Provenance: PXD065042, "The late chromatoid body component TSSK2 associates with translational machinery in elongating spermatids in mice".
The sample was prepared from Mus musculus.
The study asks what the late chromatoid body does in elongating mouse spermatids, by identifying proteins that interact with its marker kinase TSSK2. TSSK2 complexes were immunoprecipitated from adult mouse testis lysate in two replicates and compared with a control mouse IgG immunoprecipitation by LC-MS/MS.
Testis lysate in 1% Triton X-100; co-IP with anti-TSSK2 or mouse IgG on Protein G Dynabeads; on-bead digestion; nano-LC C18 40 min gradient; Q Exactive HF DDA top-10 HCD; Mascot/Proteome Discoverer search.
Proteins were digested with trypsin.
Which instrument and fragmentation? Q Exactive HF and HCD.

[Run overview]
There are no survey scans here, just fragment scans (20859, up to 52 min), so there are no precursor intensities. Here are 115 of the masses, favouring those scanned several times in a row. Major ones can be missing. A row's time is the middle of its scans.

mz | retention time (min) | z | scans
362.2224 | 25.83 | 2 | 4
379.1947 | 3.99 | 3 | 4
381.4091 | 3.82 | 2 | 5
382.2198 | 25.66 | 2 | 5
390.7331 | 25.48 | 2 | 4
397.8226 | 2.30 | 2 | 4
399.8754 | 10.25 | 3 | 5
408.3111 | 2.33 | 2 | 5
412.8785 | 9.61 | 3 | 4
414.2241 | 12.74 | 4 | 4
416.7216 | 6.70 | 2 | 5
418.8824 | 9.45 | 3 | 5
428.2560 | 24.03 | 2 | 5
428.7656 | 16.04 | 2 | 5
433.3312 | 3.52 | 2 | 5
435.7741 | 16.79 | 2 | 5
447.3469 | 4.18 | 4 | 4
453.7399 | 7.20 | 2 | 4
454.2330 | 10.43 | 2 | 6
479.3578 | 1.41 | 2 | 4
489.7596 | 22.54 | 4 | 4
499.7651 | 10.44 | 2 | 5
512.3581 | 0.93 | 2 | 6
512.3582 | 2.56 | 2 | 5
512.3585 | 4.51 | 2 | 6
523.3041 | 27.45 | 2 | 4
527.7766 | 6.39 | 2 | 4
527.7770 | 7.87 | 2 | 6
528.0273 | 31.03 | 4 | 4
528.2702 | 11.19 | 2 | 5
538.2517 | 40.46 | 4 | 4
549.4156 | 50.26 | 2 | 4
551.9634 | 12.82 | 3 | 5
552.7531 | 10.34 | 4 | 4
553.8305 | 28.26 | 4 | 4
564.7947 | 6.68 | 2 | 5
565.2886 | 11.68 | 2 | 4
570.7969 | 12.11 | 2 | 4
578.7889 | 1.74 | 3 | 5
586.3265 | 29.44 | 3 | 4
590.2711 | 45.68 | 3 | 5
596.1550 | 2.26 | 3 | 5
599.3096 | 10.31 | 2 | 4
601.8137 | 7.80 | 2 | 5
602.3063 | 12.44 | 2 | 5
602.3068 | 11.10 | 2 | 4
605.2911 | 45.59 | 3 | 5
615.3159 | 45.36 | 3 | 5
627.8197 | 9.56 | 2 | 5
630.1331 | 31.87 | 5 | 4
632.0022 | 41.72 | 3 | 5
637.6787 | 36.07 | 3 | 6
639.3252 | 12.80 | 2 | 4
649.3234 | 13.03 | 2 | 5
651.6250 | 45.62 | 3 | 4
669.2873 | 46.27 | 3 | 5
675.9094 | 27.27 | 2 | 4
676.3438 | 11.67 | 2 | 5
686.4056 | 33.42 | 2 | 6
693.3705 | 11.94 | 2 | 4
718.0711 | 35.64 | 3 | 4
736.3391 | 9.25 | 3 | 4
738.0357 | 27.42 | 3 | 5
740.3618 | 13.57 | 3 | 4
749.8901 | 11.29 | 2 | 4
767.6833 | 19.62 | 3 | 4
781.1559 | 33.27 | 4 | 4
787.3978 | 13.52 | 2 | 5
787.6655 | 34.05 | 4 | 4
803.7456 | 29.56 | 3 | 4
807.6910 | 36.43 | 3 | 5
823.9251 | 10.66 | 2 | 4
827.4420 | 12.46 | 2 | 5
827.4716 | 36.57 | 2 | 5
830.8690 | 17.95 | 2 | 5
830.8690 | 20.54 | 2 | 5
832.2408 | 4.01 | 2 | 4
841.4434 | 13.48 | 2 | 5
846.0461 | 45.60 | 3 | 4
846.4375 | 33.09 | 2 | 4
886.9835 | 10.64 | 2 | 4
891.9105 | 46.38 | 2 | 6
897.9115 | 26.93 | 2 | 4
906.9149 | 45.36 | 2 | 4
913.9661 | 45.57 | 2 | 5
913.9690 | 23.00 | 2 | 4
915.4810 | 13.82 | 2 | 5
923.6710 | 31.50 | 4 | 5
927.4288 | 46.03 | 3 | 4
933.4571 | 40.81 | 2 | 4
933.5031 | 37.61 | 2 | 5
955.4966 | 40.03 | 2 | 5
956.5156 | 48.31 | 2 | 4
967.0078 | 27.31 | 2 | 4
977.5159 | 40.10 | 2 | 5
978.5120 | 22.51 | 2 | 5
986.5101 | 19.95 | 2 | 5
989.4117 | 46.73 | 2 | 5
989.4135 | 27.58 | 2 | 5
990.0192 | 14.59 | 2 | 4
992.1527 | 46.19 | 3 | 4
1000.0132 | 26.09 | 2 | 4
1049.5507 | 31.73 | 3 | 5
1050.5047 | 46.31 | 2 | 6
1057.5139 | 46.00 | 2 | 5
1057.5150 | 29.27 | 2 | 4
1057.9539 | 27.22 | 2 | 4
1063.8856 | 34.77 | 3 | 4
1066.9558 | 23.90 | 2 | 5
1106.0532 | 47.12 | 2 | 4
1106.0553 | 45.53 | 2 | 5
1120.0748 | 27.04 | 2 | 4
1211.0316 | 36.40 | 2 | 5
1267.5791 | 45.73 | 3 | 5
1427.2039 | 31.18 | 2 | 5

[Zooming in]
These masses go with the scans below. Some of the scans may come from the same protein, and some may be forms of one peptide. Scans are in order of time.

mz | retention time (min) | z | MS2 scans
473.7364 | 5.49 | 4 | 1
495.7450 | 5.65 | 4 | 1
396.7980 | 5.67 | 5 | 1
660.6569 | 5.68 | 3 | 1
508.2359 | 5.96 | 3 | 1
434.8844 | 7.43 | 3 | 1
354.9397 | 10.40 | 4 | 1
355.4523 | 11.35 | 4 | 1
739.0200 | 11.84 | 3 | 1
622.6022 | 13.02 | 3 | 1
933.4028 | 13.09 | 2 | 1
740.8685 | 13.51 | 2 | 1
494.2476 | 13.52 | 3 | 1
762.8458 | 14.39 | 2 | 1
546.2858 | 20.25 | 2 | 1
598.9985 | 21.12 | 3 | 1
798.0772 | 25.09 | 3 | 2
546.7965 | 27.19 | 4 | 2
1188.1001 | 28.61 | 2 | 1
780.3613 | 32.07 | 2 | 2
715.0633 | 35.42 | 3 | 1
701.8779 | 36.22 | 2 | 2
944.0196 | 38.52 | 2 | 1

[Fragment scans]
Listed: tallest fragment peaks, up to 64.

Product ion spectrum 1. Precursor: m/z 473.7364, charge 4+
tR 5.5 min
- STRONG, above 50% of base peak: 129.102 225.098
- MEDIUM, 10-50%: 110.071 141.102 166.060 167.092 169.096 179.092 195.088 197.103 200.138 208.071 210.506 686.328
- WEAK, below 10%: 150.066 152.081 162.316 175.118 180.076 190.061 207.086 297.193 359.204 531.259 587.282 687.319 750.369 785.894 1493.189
Call: SHPAKPTNC[+57.0215]QQQRPSR (highly likely)
From: Coiled-coil domain-containing protein 57 (Ccdc57, Q6PHN1)
Annotated peaks:
225.098: b2
686.328: y11++
197.103: a2
110.071: immonium H
169.096: int. PA
141.102: int. PA-CO
200.138: int. AK
297.193: int. PAK
207.086: b2-H2O
359.204: y3
175.118: y1
785.894: y13++
750.369: y12++
587.282: y9++

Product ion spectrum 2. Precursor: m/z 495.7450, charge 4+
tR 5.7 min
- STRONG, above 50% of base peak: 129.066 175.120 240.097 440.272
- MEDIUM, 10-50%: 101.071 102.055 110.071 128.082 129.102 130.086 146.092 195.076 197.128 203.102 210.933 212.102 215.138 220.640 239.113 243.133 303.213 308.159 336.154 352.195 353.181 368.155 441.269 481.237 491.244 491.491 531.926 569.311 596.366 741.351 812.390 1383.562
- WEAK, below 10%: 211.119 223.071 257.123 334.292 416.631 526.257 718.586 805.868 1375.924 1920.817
Call: QQLEQQQRENEEHKR (almost certain)
From: Traf2 and NCK-interacting protein kinase (Tnik, P83510)
Annotated peaks:
240.097: b2-NH3
175.120: y1
440.272: y3
102.055: immonium E
101.071: a1
215.138: int. LE-CO
243.133: int. LE
303.213: y2
110.071: immonium H
239.113: b2-H2O
220.640: y3++
353.181: b3-NH3
569.311: y4
491.491: precursor-NH3++++
481.237: b4-H2O
491.244: precursor-H2O++++
352.195: b3-H2O
741.351: y11++
812.390: y6
257.123: b2

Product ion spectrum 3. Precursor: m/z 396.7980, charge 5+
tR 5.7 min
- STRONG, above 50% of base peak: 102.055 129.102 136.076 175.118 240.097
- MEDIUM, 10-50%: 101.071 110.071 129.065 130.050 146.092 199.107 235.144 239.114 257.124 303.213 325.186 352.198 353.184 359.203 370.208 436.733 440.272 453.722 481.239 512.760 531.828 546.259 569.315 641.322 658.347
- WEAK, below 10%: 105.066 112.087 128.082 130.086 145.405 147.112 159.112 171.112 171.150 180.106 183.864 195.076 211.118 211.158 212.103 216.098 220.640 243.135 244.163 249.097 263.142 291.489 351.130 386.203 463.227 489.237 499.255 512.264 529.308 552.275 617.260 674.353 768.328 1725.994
The same neutral mass as scan 2, at another charge and at about the same time. Shared peaks include that scan's b2, y1, y2, y3, y3++ and y4.
Call: QQLEQQQRENEEHKR (almost certain)
From: Traf2 and NCK-interacting protein kinase (Tnik, P83510)
Annotated peaks:
102.055: immonium E
240.097: b2-NH3
175.118: y1
110.071: immonium H
257.124: b2
101.071: a1
239.114: b2-H2O
370.208: b3
440.272: y3
352.198: b3-H2O
353.184: b3-NH3
303.213: y2
481.239: b4-H2O
569.315: y4
112.087: immonium R-NH3
499.255: b4
220.640: y3++

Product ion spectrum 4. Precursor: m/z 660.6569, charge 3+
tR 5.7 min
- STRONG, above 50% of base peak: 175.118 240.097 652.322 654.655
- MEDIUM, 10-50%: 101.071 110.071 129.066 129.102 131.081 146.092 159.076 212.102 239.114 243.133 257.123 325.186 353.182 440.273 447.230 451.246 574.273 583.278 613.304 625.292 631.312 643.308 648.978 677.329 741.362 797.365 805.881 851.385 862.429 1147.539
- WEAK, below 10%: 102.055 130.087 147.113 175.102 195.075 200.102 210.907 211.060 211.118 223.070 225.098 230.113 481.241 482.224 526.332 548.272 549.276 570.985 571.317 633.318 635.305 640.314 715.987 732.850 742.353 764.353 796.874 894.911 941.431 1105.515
Same neutral mass as scan 2, in a different charge state and at about the same time. The peaks in common include that scan's b2, y1, y3 and y11++.
Call: QQLEQQQRENEEHKR (almost certain)
From: Traf2 and NCK-interacting protein kinase (Tnik, P83510)
Annotated peaks:
175.118: y1
654.655: precursor-H2O+++
240.097: b2-NH3
862.429: y13++
110.071: immonium H
805.881: y12++
353.182: b3-NH3
741.362: y11++
239.114: b2-H2O
101.071: a1
257.123: b2
613.304: y9++
677.329: y10++
797.365: y12-NH3++
243.133: int. LE
440.273: y3
482.224: b4-NH3
894.911: b14-NH3++
549.276: y8++
102.055: immonium E
732.850: y11-NH3++
796.874: y12-H2O++
941.431: y7
481.241: b4-H2O

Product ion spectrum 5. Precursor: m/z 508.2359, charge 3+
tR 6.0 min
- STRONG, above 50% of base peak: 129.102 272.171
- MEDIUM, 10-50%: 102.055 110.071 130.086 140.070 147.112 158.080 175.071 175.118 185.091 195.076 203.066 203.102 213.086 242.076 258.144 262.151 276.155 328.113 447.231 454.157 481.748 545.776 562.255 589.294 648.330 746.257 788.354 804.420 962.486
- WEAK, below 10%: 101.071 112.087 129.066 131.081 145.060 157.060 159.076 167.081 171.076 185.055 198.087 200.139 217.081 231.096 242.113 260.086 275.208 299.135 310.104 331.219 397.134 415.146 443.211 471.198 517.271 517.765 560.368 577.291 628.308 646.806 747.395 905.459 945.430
Call: ETDSGAGTGVSREEK (almost certain)
From: Dynein axonemal heavy chain 17 (Dnah17, A2A520)
Annotated peaks:
129.102: y1-H2O
804.420: y7
545.776: y11++
147.112: y1
648.330: y5
213.086: b2-H2O
481.748: y9++
102.055: a1
962.486: y9
276.155: y2
589.294: y12++
203.102: y3++
130.086: y1-NH3
258.144: y2-H2O
328.113: b3-H2O
242.076: int. DSG-H2O
646.806: y13++
905.459: y8
231.096: b2
260.086: int. DSG
517.271: y10++
747.395: y6
112.087: immonium R-NH3
415.146: b4-H2O

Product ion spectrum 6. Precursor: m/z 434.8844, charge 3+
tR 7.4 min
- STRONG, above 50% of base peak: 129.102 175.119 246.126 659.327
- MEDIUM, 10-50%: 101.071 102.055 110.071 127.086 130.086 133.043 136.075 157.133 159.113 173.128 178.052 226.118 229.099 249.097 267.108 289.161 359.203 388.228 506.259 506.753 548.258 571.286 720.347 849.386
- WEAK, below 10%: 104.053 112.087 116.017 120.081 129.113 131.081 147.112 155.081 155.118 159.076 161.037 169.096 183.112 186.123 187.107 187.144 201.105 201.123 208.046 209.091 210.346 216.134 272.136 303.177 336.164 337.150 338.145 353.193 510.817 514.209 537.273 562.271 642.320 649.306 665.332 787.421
Call: C[+57.0215]LQNKPQMQR (almost certain)
From: Disintegrin and metalloproteinase domain-containing protein 32 (Adam32, Q8K410)
Annotated peaks:
659.327: y5
246.126: a2
175.119: y1
133.043: a1
506.753: y8-NH3++
101.071: immonium Q
562.271: y4
104.053: immonium M
787.421: y6
303.177: y2
112.087: immonium R-NH3
129.113: immonium R
Likely interfering peptide: LAEHEATC[+57.0215]VNR [z=3] - y2 289.161, y3 388.228, y4 548.258, y5 649.306, y6 720.347, y7 849.386

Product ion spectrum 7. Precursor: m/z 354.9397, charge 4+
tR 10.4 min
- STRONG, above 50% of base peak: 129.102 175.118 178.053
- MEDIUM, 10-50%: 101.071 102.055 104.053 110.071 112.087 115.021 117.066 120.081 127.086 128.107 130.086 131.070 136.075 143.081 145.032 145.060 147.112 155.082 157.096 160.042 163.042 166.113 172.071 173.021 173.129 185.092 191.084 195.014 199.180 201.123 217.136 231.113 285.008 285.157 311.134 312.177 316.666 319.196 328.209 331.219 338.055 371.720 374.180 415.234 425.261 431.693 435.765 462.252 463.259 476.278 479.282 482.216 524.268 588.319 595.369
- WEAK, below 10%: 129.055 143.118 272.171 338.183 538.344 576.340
Call: SGPSMSSLRPNRK (highly likely)
From: Isoform 3 of Elongation factor 1-delta (Eef1d, P57776-3) (or a close relative)
Annotated peaks:
129.102: y1-H2O
104.053: immonium M
147.112: y1
479.282: y8++
117.066: a2
145.060: b2
588.319: y10++
130.086: y1-NH3
435.765: y7++
112.087: immonium R-NH3
311.134: b4-H2O

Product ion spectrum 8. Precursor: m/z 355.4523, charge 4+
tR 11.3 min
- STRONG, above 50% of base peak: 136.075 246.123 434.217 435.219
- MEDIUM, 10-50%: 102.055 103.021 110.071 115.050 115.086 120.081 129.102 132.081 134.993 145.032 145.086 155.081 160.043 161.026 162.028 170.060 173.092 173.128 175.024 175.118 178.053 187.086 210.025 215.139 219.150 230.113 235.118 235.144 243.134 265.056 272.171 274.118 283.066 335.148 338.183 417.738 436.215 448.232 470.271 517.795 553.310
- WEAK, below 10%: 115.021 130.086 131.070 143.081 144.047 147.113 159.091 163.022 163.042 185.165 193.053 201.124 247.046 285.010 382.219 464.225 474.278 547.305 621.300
Call: LEAASLAHRPTPR (almost certain)
From: Isoform 3 of Elongation factor 1-delta (Eef1d, P57776-3) (or a close relative)
Annotated peaks:
175.118: y1
215.139: a2
517.795: y9++
272.171: y2
417.738: y7++
553.310: y10++
110.071: immonium H
102.055: immonium E
470.271: y4
243.134: b2
382.219: y6++
474.278: y8++

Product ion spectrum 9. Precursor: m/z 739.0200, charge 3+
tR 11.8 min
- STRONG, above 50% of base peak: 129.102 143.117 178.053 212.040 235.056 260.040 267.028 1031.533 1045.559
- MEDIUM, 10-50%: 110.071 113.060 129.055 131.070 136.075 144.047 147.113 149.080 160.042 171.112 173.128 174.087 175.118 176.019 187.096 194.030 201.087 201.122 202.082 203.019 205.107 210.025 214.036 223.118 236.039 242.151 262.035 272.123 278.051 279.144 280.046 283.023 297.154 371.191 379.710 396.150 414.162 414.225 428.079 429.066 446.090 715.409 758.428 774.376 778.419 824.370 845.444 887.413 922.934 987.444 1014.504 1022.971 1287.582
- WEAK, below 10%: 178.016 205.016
Call: AVAEAAEASKGAATYC[+57.0215]TAC[+57.0215]GKK (highly likely)
From: Cytoplasmic 60S subunit biogenesis factor ZNF622 (Znf622, Q91VY9)
Annotated peaks:
143.117: a2
129.102: y1-H2O
171.112: b2
136.075: immonium Y
1022.971: y20++
922.934: y18++
371.191: b4
242.151: b3
887.413: y17++
147.113: y1
1287.582: y12
987.444: y8
824.370: y7

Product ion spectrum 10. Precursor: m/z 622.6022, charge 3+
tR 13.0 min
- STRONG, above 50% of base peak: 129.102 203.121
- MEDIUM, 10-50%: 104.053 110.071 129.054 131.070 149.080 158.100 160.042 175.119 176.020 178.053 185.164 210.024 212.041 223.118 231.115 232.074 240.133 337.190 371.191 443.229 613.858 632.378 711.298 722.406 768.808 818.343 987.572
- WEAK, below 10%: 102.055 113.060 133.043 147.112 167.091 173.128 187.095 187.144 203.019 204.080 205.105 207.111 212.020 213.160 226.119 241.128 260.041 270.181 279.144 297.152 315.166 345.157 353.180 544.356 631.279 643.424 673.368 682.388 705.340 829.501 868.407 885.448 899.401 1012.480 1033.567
Call: MVVDC[+57.0215]C[+57.0215]TDPDGRAVDR (highly likely)
From: 85/88 kDa calcium-independent phospholipase A2 (Pla2g6, P97819)
Annotated peaks:
203.121: a2
231.115: b2
443.229: y8++
175.119: y1
818.343: y14++
768.808: y13++
711.298: y12++
337.190: y6++
104.053: immonium M
133.043: immonium C(cam)
673.368: y6
885.448: y8
631.279: y11++

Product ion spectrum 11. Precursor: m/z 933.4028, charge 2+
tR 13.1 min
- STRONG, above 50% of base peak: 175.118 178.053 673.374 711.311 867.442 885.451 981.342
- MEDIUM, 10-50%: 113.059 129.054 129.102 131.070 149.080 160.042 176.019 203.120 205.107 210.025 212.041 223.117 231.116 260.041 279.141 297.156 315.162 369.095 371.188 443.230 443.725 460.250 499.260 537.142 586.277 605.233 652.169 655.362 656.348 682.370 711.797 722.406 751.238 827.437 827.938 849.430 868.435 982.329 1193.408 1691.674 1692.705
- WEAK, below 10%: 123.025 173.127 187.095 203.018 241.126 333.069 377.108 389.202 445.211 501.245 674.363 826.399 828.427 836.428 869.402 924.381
Same neutral mass as scan 10, at another charge and at about the same time. The peaks in common include scan 10's b2, y1, y6, y8 and y8++.
Call: MVVDC[+57.0215]C[+57.0215]TDPDGRAVDR (highly likely)
From: 85/88 kDa calcium-independent phospholipase A2 (Pla2g6, P97819)
Annotated peaks:
175.118: y1
885.451: y8
981.342: b8
673.374: y6
867.442: y8-H2O
443.230: y8++
868.435: y8-NH3
655.362: y6-H2O
537.142: int. DC[+57.0215]C[+57.0215]T
231.116: b2
1691.674: b15
203.120: a2
460.250: y4
656.348: y6-NH3
605.233: b5
924.381: precursor-H2O++
445.211: b4

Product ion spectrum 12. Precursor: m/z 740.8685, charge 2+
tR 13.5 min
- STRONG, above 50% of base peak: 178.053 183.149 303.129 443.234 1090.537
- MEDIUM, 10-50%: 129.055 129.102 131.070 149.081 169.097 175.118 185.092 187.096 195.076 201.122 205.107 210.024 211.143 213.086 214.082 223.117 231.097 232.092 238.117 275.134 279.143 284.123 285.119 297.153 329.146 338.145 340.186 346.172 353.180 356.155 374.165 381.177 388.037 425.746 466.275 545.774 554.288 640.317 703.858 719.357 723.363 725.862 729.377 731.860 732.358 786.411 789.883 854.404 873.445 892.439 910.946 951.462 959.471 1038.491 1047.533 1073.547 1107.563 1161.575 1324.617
Call: SSGAAPTYFRPNGR (highly likely)
From: 85/88 kDa calcium-independent phospholipase A2 (Pla2g6, P97819)
Annotated peaks:
1090.537: y9-NH3
443.234: y4
303.129: b4
732.358: precursor-NH3++
1107.563: y9
175.118: y1
374.165: b5
554.288: y9++
356.155: b5-H2O
1038.491: b10
731.860: precursor-H2O++
232.092: b3
214.082: b3-H2O
545.774: y9-NH3++
285.119: b4-H2O
729.377: y6-NH3
275.134: a4
346.172: a5
892.439: y7-NH3
1161.575: y10-NH3
297.153: int. GAAP

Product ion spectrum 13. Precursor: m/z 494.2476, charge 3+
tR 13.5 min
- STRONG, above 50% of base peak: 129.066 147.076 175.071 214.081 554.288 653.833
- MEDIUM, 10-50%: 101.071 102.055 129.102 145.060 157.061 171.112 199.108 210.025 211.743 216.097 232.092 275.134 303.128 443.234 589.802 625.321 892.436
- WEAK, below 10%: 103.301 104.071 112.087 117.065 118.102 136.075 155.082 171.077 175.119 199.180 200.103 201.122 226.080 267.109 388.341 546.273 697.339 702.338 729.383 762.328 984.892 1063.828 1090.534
The same neutral mass as scan 12, in a different charge state and at about the same time. Shared peaks include that scan's b3, b4, y1, y4 and y9++.
Call: SSGAAPTYFRPNGR (almost certain)
From: 85/88 kDa calcium-independent phospholipase A2 (Pla2g6, P97819)
Annotated peaks:
147.076: a2
653.833: y12++
175.071: b2
554.288: y9++
129.066: int. GA
214.081: b3-H2O
589.802: y10++
232.092: b3
157.061: b2-H2O
216.097: int. SGA
625.321: y11++
303.128: b4
145.060: int. SG
199.108: int. PT
171.112: int. PT-CO
892.436: y7-NH3
275.134: a4
101.071: int. GA-CO
443.234: y4
729.383: y6-NH3
697.339: y13++
112.087: immonium R-NH3
200.103: int. GAA
175.119: y1
1090.534: y9-NH3
136.075: immonium Y
117.065: int. SG-CO

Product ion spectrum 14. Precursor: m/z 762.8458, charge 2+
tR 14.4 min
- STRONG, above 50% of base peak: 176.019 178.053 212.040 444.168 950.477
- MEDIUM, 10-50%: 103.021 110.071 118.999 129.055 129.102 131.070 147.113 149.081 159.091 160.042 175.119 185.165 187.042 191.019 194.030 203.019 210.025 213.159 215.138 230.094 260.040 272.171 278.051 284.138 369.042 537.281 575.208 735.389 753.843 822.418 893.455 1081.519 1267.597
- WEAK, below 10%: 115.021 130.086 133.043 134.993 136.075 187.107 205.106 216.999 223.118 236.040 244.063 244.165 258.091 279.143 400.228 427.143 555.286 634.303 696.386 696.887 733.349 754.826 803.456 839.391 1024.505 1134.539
Call: C[+57.0215]PWMGASPTHQPR (almost certain)
From: Predicted gene, 56924 (Gm56924, A0A8V5KY98)
Annotated peaks:
950.477: y9
444.168: b3
1081.519: y10
159.091: immonium W
735.389: y6
822.418: y7
272.171: y2
1267.597: y11
110.071: immonium H
175.119: y1
893.455: y8
753.843: precursor-H2O++
575.208: b4
230.094: a2
400.228: y3
258.091: b2
133.043: a1
634.303: y11++

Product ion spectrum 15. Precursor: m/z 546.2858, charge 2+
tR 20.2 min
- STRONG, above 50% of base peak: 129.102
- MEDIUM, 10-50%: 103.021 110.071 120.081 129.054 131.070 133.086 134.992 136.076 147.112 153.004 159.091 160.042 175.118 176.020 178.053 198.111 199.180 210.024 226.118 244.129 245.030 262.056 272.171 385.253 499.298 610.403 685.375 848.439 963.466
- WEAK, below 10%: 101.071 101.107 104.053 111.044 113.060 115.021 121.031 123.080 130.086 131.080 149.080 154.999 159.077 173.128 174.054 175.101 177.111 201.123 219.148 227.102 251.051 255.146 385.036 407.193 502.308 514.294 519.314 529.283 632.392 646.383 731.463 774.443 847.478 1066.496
Call: KDYWNLPR (almost certain)
From: Predicted gene, 56924 (Gm56924, A0A8V5KY98)
Annotated peaks:
963.466: y7
848.439: y6
175.118: y1
685.375: y5
136.076: immonium Y
499.298: y4
272.171: y2
226.118: b2-H2O
244.129: b2
385.253: y3
159.091: immonium W
227.102: b2-NH3
255.146: y2-NH3
407.193: b3
101.107: a1

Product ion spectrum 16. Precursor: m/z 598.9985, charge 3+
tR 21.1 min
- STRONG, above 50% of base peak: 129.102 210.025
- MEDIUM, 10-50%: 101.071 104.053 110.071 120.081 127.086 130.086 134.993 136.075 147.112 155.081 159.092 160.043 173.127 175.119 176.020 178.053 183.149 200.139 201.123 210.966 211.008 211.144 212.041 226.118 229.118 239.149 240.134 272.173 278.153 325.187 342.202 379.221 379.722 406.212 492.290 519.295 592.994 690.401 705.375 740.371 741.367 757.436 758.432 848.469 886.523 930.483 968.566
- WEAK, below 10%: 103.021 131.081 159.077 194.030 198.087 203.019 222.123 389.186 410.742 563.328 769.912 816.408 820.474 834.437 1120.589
Call: QKQNRPIPQWIQMK (almost certain)
From: Large ribosomal subunit protein eL39-like (Rpl39l, Q9CQD0)
Annotated peaks:
129.102: y1-H2O
930.483: y7
147.112: y1
278.153: y2
101.071: a1
240.134: b2-NH3
239.149: b2-H2O
848.469: b7-NH3
130.086: y1-NH3
705.375: y5
159.092: immonium W
519.295: y4
120.081: b2-H2O++
592.994: precursor-H2O+++
406.212: y3
104.053: immonium M
389.186: y3-NH3
769.912: y12++
816.408: y6-NH3

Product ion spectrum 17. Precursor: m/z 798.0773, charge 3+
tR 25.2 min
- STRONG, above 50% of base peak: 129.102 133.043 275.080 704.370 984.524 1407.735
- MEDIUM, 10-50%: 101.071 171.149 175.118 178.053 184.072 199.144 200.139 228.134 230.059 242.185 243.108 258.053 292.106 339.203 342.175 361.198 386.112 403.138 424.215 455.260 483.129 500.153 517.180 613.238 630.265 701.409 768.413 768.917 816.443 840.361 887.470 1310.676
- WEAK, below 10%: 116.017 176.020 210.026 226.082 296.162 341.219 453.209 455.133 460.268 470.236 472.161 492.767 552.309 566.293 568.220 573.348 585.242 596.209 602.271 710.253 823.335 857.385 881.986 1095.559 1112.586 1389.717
Call: C[+57.0215]NQNINLKPPTQPADQLVWR (almost certain)
From: 85/88 kDa calcium-independent phospholipase A2 (Pla2g6, P97819)
Annotated peaks:
984.524: y8
1407.735: y12
275.080: b2
133.043: a1
704.370: y12++
228.134: int. NI
403.138: b3
701.409: y5
517.180: b4
500.153: b4-NH3
200.139: int. NI-CO
613.238: b5-NH3
258.053: b2-NH3
386.112: b3-NH3
630.265: b5
342.175: int. NIN
101.071: immonium Q
1310.676: y11
424.215: int. PPTQ
840.361: b7-NH3
243.108: int. NQ
242.185: int. LK
816.443: y6
887.470: y7
175.118: y1
455.260: int. NINL
361.198: y2
768.917: y13++ isotope
768.413: y13++
492.767: y8++
857.385: b7
341.219: int. INL
460.268: y3
470.236: int. NQNI
881.986: y15++
573.348: y4
602.271: a5
1112.586: y9
1389.717: y12-H2O
296.162: int. PPT
1095.559: y9-NH3

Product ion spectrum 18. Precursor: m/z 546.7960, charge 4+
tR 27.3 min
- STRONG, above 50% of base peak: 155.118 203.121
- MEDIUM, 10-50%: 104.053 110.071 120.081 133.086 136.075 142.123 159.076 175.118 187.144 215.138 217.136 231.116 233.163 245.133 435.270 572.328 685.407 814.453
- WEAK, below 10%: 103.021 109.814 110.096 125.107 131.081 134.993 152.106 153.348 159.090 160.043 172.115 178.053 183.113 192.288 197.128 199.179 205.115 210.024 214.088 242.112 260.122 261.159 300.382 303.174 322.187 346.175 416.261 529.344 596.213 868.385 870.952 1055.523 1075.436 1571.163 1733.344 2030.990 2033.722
Call: VMLTGTLSDRQPAELHLFR (highly likely)
From: 85/88 kDa calcium-independent phospholipase A2 (Pla2g6, P97819)
Annotated peaks:
203.121: a2
231.116: b2
435.270: y3
104.053: immonium M
110.071: immonium H
572.328: y4
120.081: immonium F
175.118: y1
814.453: y6
685.407: y5
322.187: y2
260.122: int. TGT
242.112: int. TGT-H2O

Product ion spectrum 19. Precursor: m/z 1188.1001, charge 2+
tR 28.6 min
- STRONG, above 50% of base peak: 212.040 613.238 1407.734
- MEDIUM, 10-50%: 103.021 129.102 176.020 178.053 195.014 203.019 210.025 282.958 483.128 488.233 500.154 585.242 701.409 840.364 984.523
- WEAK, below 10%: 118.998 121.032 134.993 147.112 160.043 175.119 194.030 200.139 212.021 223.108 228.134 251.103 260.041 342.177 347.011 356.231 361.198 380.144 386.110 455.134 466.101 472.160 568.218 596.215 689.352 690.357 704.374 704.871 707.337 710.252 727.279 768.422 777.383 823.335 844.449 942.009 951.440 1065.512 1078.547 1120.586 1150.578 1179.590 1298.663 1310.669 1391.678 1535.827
Call: C[+57.0215]N[-17.0265]QNINLKPPTQPADQLVWR (about even); or C[+57.0215]NQ[-17.0265]NINLKPPTQPADQLVWR (less likely); or C[+57.0215]NQN[-17.0265]INLKPPTQPADQLVWR (less likely)
From: 85/88 kDa calcium-independent phospholipase A2 (Pla2g6, P97819), if the peptide is right
Annotated peaks for the leading candidate:
1407.734: y12
613.238: b5
500.154: b4
840.364: b7
701.409: y5
585.242: a5
984.523: y8
483.128: b4-NH3
386.110: b3
175.119: y1
710.252: b6-NH3
1535.827: y13
228.134: int. NI
704.871: y12++ isotope
704.374: y12++
727.279: b6
823.335: b7-NH3
356.231: int. NLK
200.139: int. NI-CO
1310.669: y11
951.440: b8-NH3
768.422: y13++
1179.590: precursor-NH3++
1065.512: b9
361.198: y2
472.160: a4
596.215: b5-NH3
1391.678: b12
342.177: int. NIN

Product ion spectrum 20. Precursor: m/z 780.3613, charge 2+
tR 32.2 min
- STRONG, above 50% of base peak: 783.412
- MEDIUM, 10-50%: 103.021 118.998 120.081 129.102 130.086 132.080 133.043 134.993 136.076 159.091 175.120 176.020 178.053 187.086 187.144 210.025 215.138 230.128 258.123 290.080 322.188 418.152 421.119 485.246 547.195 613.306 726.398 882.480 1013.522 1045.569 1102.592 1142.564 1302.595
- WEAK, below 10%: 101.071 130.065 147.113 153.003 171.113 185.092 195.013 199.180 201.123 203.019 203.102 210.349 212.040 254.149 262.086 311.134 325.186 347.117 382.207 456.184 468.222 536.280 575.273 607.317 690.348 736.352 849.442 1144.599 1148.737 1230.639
Call: AWC[+57.0215]EMVGIQYFR (almost certain)
From: 85/88 kDa calcium-independent phospholipase A2 (Pla2g6, P97819)
Annotated peaks:
783.412: y6
258.123: b2
1302.595: y10
882.480: y7
1013.522: y8
1142.564: y9
290.080: int. C[+57.0215]E
133.043: immonium C(cam)
230.128: a2
421.119: int. C[+57.0215]EM
613.306: y4
175.120: y1
418.152: b3
485.246: y3
120.081: immonium F
136.076: immonium Y
159.091: immonium W
322.188: y2
726.398: y5
547.195: b4
101.071: immonium Q
262.086: int. C[+57.0215]E-CO
171.113: int. GI
468.222: y3-NH3
347.117: int. WC[+57.0215]
Likely interfering peptide: TILGAGPVLEAFGNAK [z=2] - y1 147.113, b2 215.138, y5 536.280, y6 607.317, y8 849.442, y10 1045.569, y11 1102.592, y13 1230.639

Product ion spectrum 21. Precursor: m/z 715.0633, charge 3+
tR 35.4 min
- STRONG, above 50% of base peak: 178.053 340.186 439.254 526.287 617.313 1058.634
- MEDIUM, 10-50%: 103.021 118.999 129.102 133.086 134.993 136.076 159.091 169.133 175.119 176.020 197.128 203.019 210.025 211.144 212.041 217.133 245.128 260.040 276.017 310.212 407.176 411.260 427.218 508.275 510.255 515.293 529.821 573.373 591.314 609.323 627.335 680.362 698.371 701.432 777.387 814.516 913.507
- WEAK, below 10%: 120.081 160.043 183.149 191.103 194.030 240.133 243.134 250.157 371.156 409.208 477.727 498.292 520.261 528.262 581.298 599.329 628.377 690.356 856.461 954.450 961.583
Call: QKSEEPSVSLPFLQTALLR (highly likely)
From: Centrosomal protein of 170 kDa (Cep170, Q6A065)
Annotated peaks:
1058.634: y9
701.432: y6
814.516: y7
529.821: y9++
573.373: y5
777.387: b14-NH3++
175.119: y1
954.450: b9-H2O
120.081: b2-H2O++
477.727: b9-H2O++
961.583: y8
240.133: b2-NH3

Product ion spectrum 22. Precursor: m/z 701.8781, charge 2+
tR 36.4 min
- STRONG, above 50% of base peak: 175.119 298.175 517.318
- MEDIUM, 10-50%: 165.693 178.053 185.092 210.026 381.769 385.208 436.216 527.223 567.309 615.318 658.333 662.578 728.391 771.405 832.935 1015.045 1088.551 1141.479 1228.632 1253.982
Call: [+42.0106]-AALSC[+57.0215]LLDSVRR (almost certain)
From: Outer dense fiber protein 1 (Odf1, Q61999)
Annotated peaks:
517.318: y4
175.119: y1
298.175: b3
185.092: b2
1088.551: y9-NH3
1228.632: b11
615.318: y5-NH3
385.208: b4
771.405: b7
527.223: b5-H2O

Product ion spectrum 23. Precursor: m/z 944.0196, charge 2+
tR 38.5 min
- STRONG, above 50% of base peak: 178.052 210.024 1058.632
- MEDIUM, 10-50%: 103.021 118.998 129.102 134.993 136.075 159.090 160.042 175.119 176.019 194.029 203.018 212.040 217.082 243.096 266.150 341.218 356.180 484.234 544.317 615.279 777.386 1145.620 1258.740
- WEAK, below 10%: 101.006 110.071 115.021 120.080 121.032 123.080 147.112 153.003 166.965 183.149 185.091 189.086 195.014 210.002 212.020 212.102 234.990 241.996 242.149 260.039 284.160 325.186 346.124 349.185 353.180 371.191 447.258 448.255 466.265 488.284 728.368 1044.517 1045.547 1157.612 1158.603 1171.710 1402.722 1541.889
Call: SEEPSVSLPFLQTALLR (highly likely)
From: Centrosomal protein of 170 kDa (Cep170, Q6A065)
Annotated peaks:
1058.632: y9
1258.740: y11
217.082: b2
175.119: y1
1171.710: y10
120.080: immonium F
189.086: a2
1541.889: y14
346.124: b3

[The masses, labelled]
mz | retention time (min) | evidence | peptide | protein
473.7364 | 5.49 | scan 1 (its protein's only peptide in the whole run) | SHPAKPTNC[+57.0215]QQQRPSR | Ccdc57 (rests on one peptide)
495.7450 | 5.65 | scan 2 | QQLEQQQRENEEHKR | Tnik
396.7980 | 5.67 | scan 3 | QQLEQQQRENEEHKR | Tnik
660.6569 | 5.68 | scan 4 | QQLEQQQRENEEHKR | Tnik
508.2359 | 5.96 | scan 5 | ETDSGAGTGVSREEK | Dnah17
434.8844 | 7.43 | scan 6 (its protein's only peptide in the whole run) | C[+57.0215]LQNKPQMQR | Adam32 (rests on one peptide)
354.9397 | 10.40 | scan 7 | SGPSMSSLRPNRK | Eef1d (or a close relative)
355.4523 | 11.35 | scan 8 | LEAASLAHRPTPR | Eef1d (or a close relative)
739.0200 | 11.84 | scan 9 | AVAEAAEASKGAATYC[+57.0215]TAC[+57.0215]GKK | Znf622
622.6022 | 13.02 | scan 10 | MVVDC[+57.0215]C[+57.0215]TDPDGRAVDR | Pla2g6
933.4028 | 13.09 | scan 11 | MVVDC[+57.0215]C[+57.0215]TDPDGRAVDR | Pla2g6
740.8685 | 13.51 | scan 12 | SSGAAPTYFRPNGR | Pla2g6
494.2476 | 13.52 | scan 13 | SSGAAPTYFRPNGR | Pla2g6
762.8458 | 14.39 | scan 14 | C[+57.0215]PWMGASPTHQPR | Predicted gene, 56924 (A0A8V5KY98)
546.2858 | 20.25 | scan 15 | KDYWNLPR | Predicted gene, 56924 (A0A8V5KY98)
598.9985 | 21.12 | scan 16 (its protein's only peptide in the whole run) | QKQNRPIPQWIQMK | Rpl39l (rests on one peptide)
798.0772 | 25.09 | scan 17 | C[+57.0215]NQNINLKPPTQPADQLVWR | Pla2g6
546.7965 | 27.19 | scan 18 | VMLTGTLSDRQPAELHLFR | Pla2g6
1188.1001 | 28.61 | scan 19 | C[+57.0215]N[-17.0265]QNINLKPPTQPADQLVWR (only a guess) | Pla2g6, if the peptide is right
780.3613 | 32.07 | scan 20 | AWC[+57.0215]EMVGIQYFR | Pla2g6
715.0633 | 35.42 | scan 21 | QKSEEPSVSLPFLQTALLR | Cep170
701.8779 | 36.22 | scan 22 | [+42.0106]-AALSC[+57.0215]LLDSVRR | Odf1
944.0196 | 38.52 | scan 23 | SEEPSVSLPFLQTALLR | Cep170

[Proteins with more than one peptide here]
- Scans 7 and 8: 2 peptides of Isoform 3 of Elongation factor 1-delta (Eef1d, P57776-3). These scans cover residues 354-379 of its 660 residues. Each could also come from a close relative.
- Scans 10, 11, 12, 13, 17, 18 and 20: 5 peptides of 85/88 kDa calcium-independent phospholipase A2 (Pla2g6, P97819). These scans cover residues 583-601, 614-633, 637-650, 731-746 and 749-760 of its 807 residues. Scan 19 may belong here too.
- Scans 14 and 15: 2 peptides of Predicted gene, 56924 (Gm56924, A0A8V5KY98). These scans cover residues 67-79 and 132-139 of its 154 residues.
- Scans 21 and 23: 2 peptides of Centrosomal protein of 170 kDa (Cep170, Q6A065). These scans cover residues 441-459 of its 1588 residues.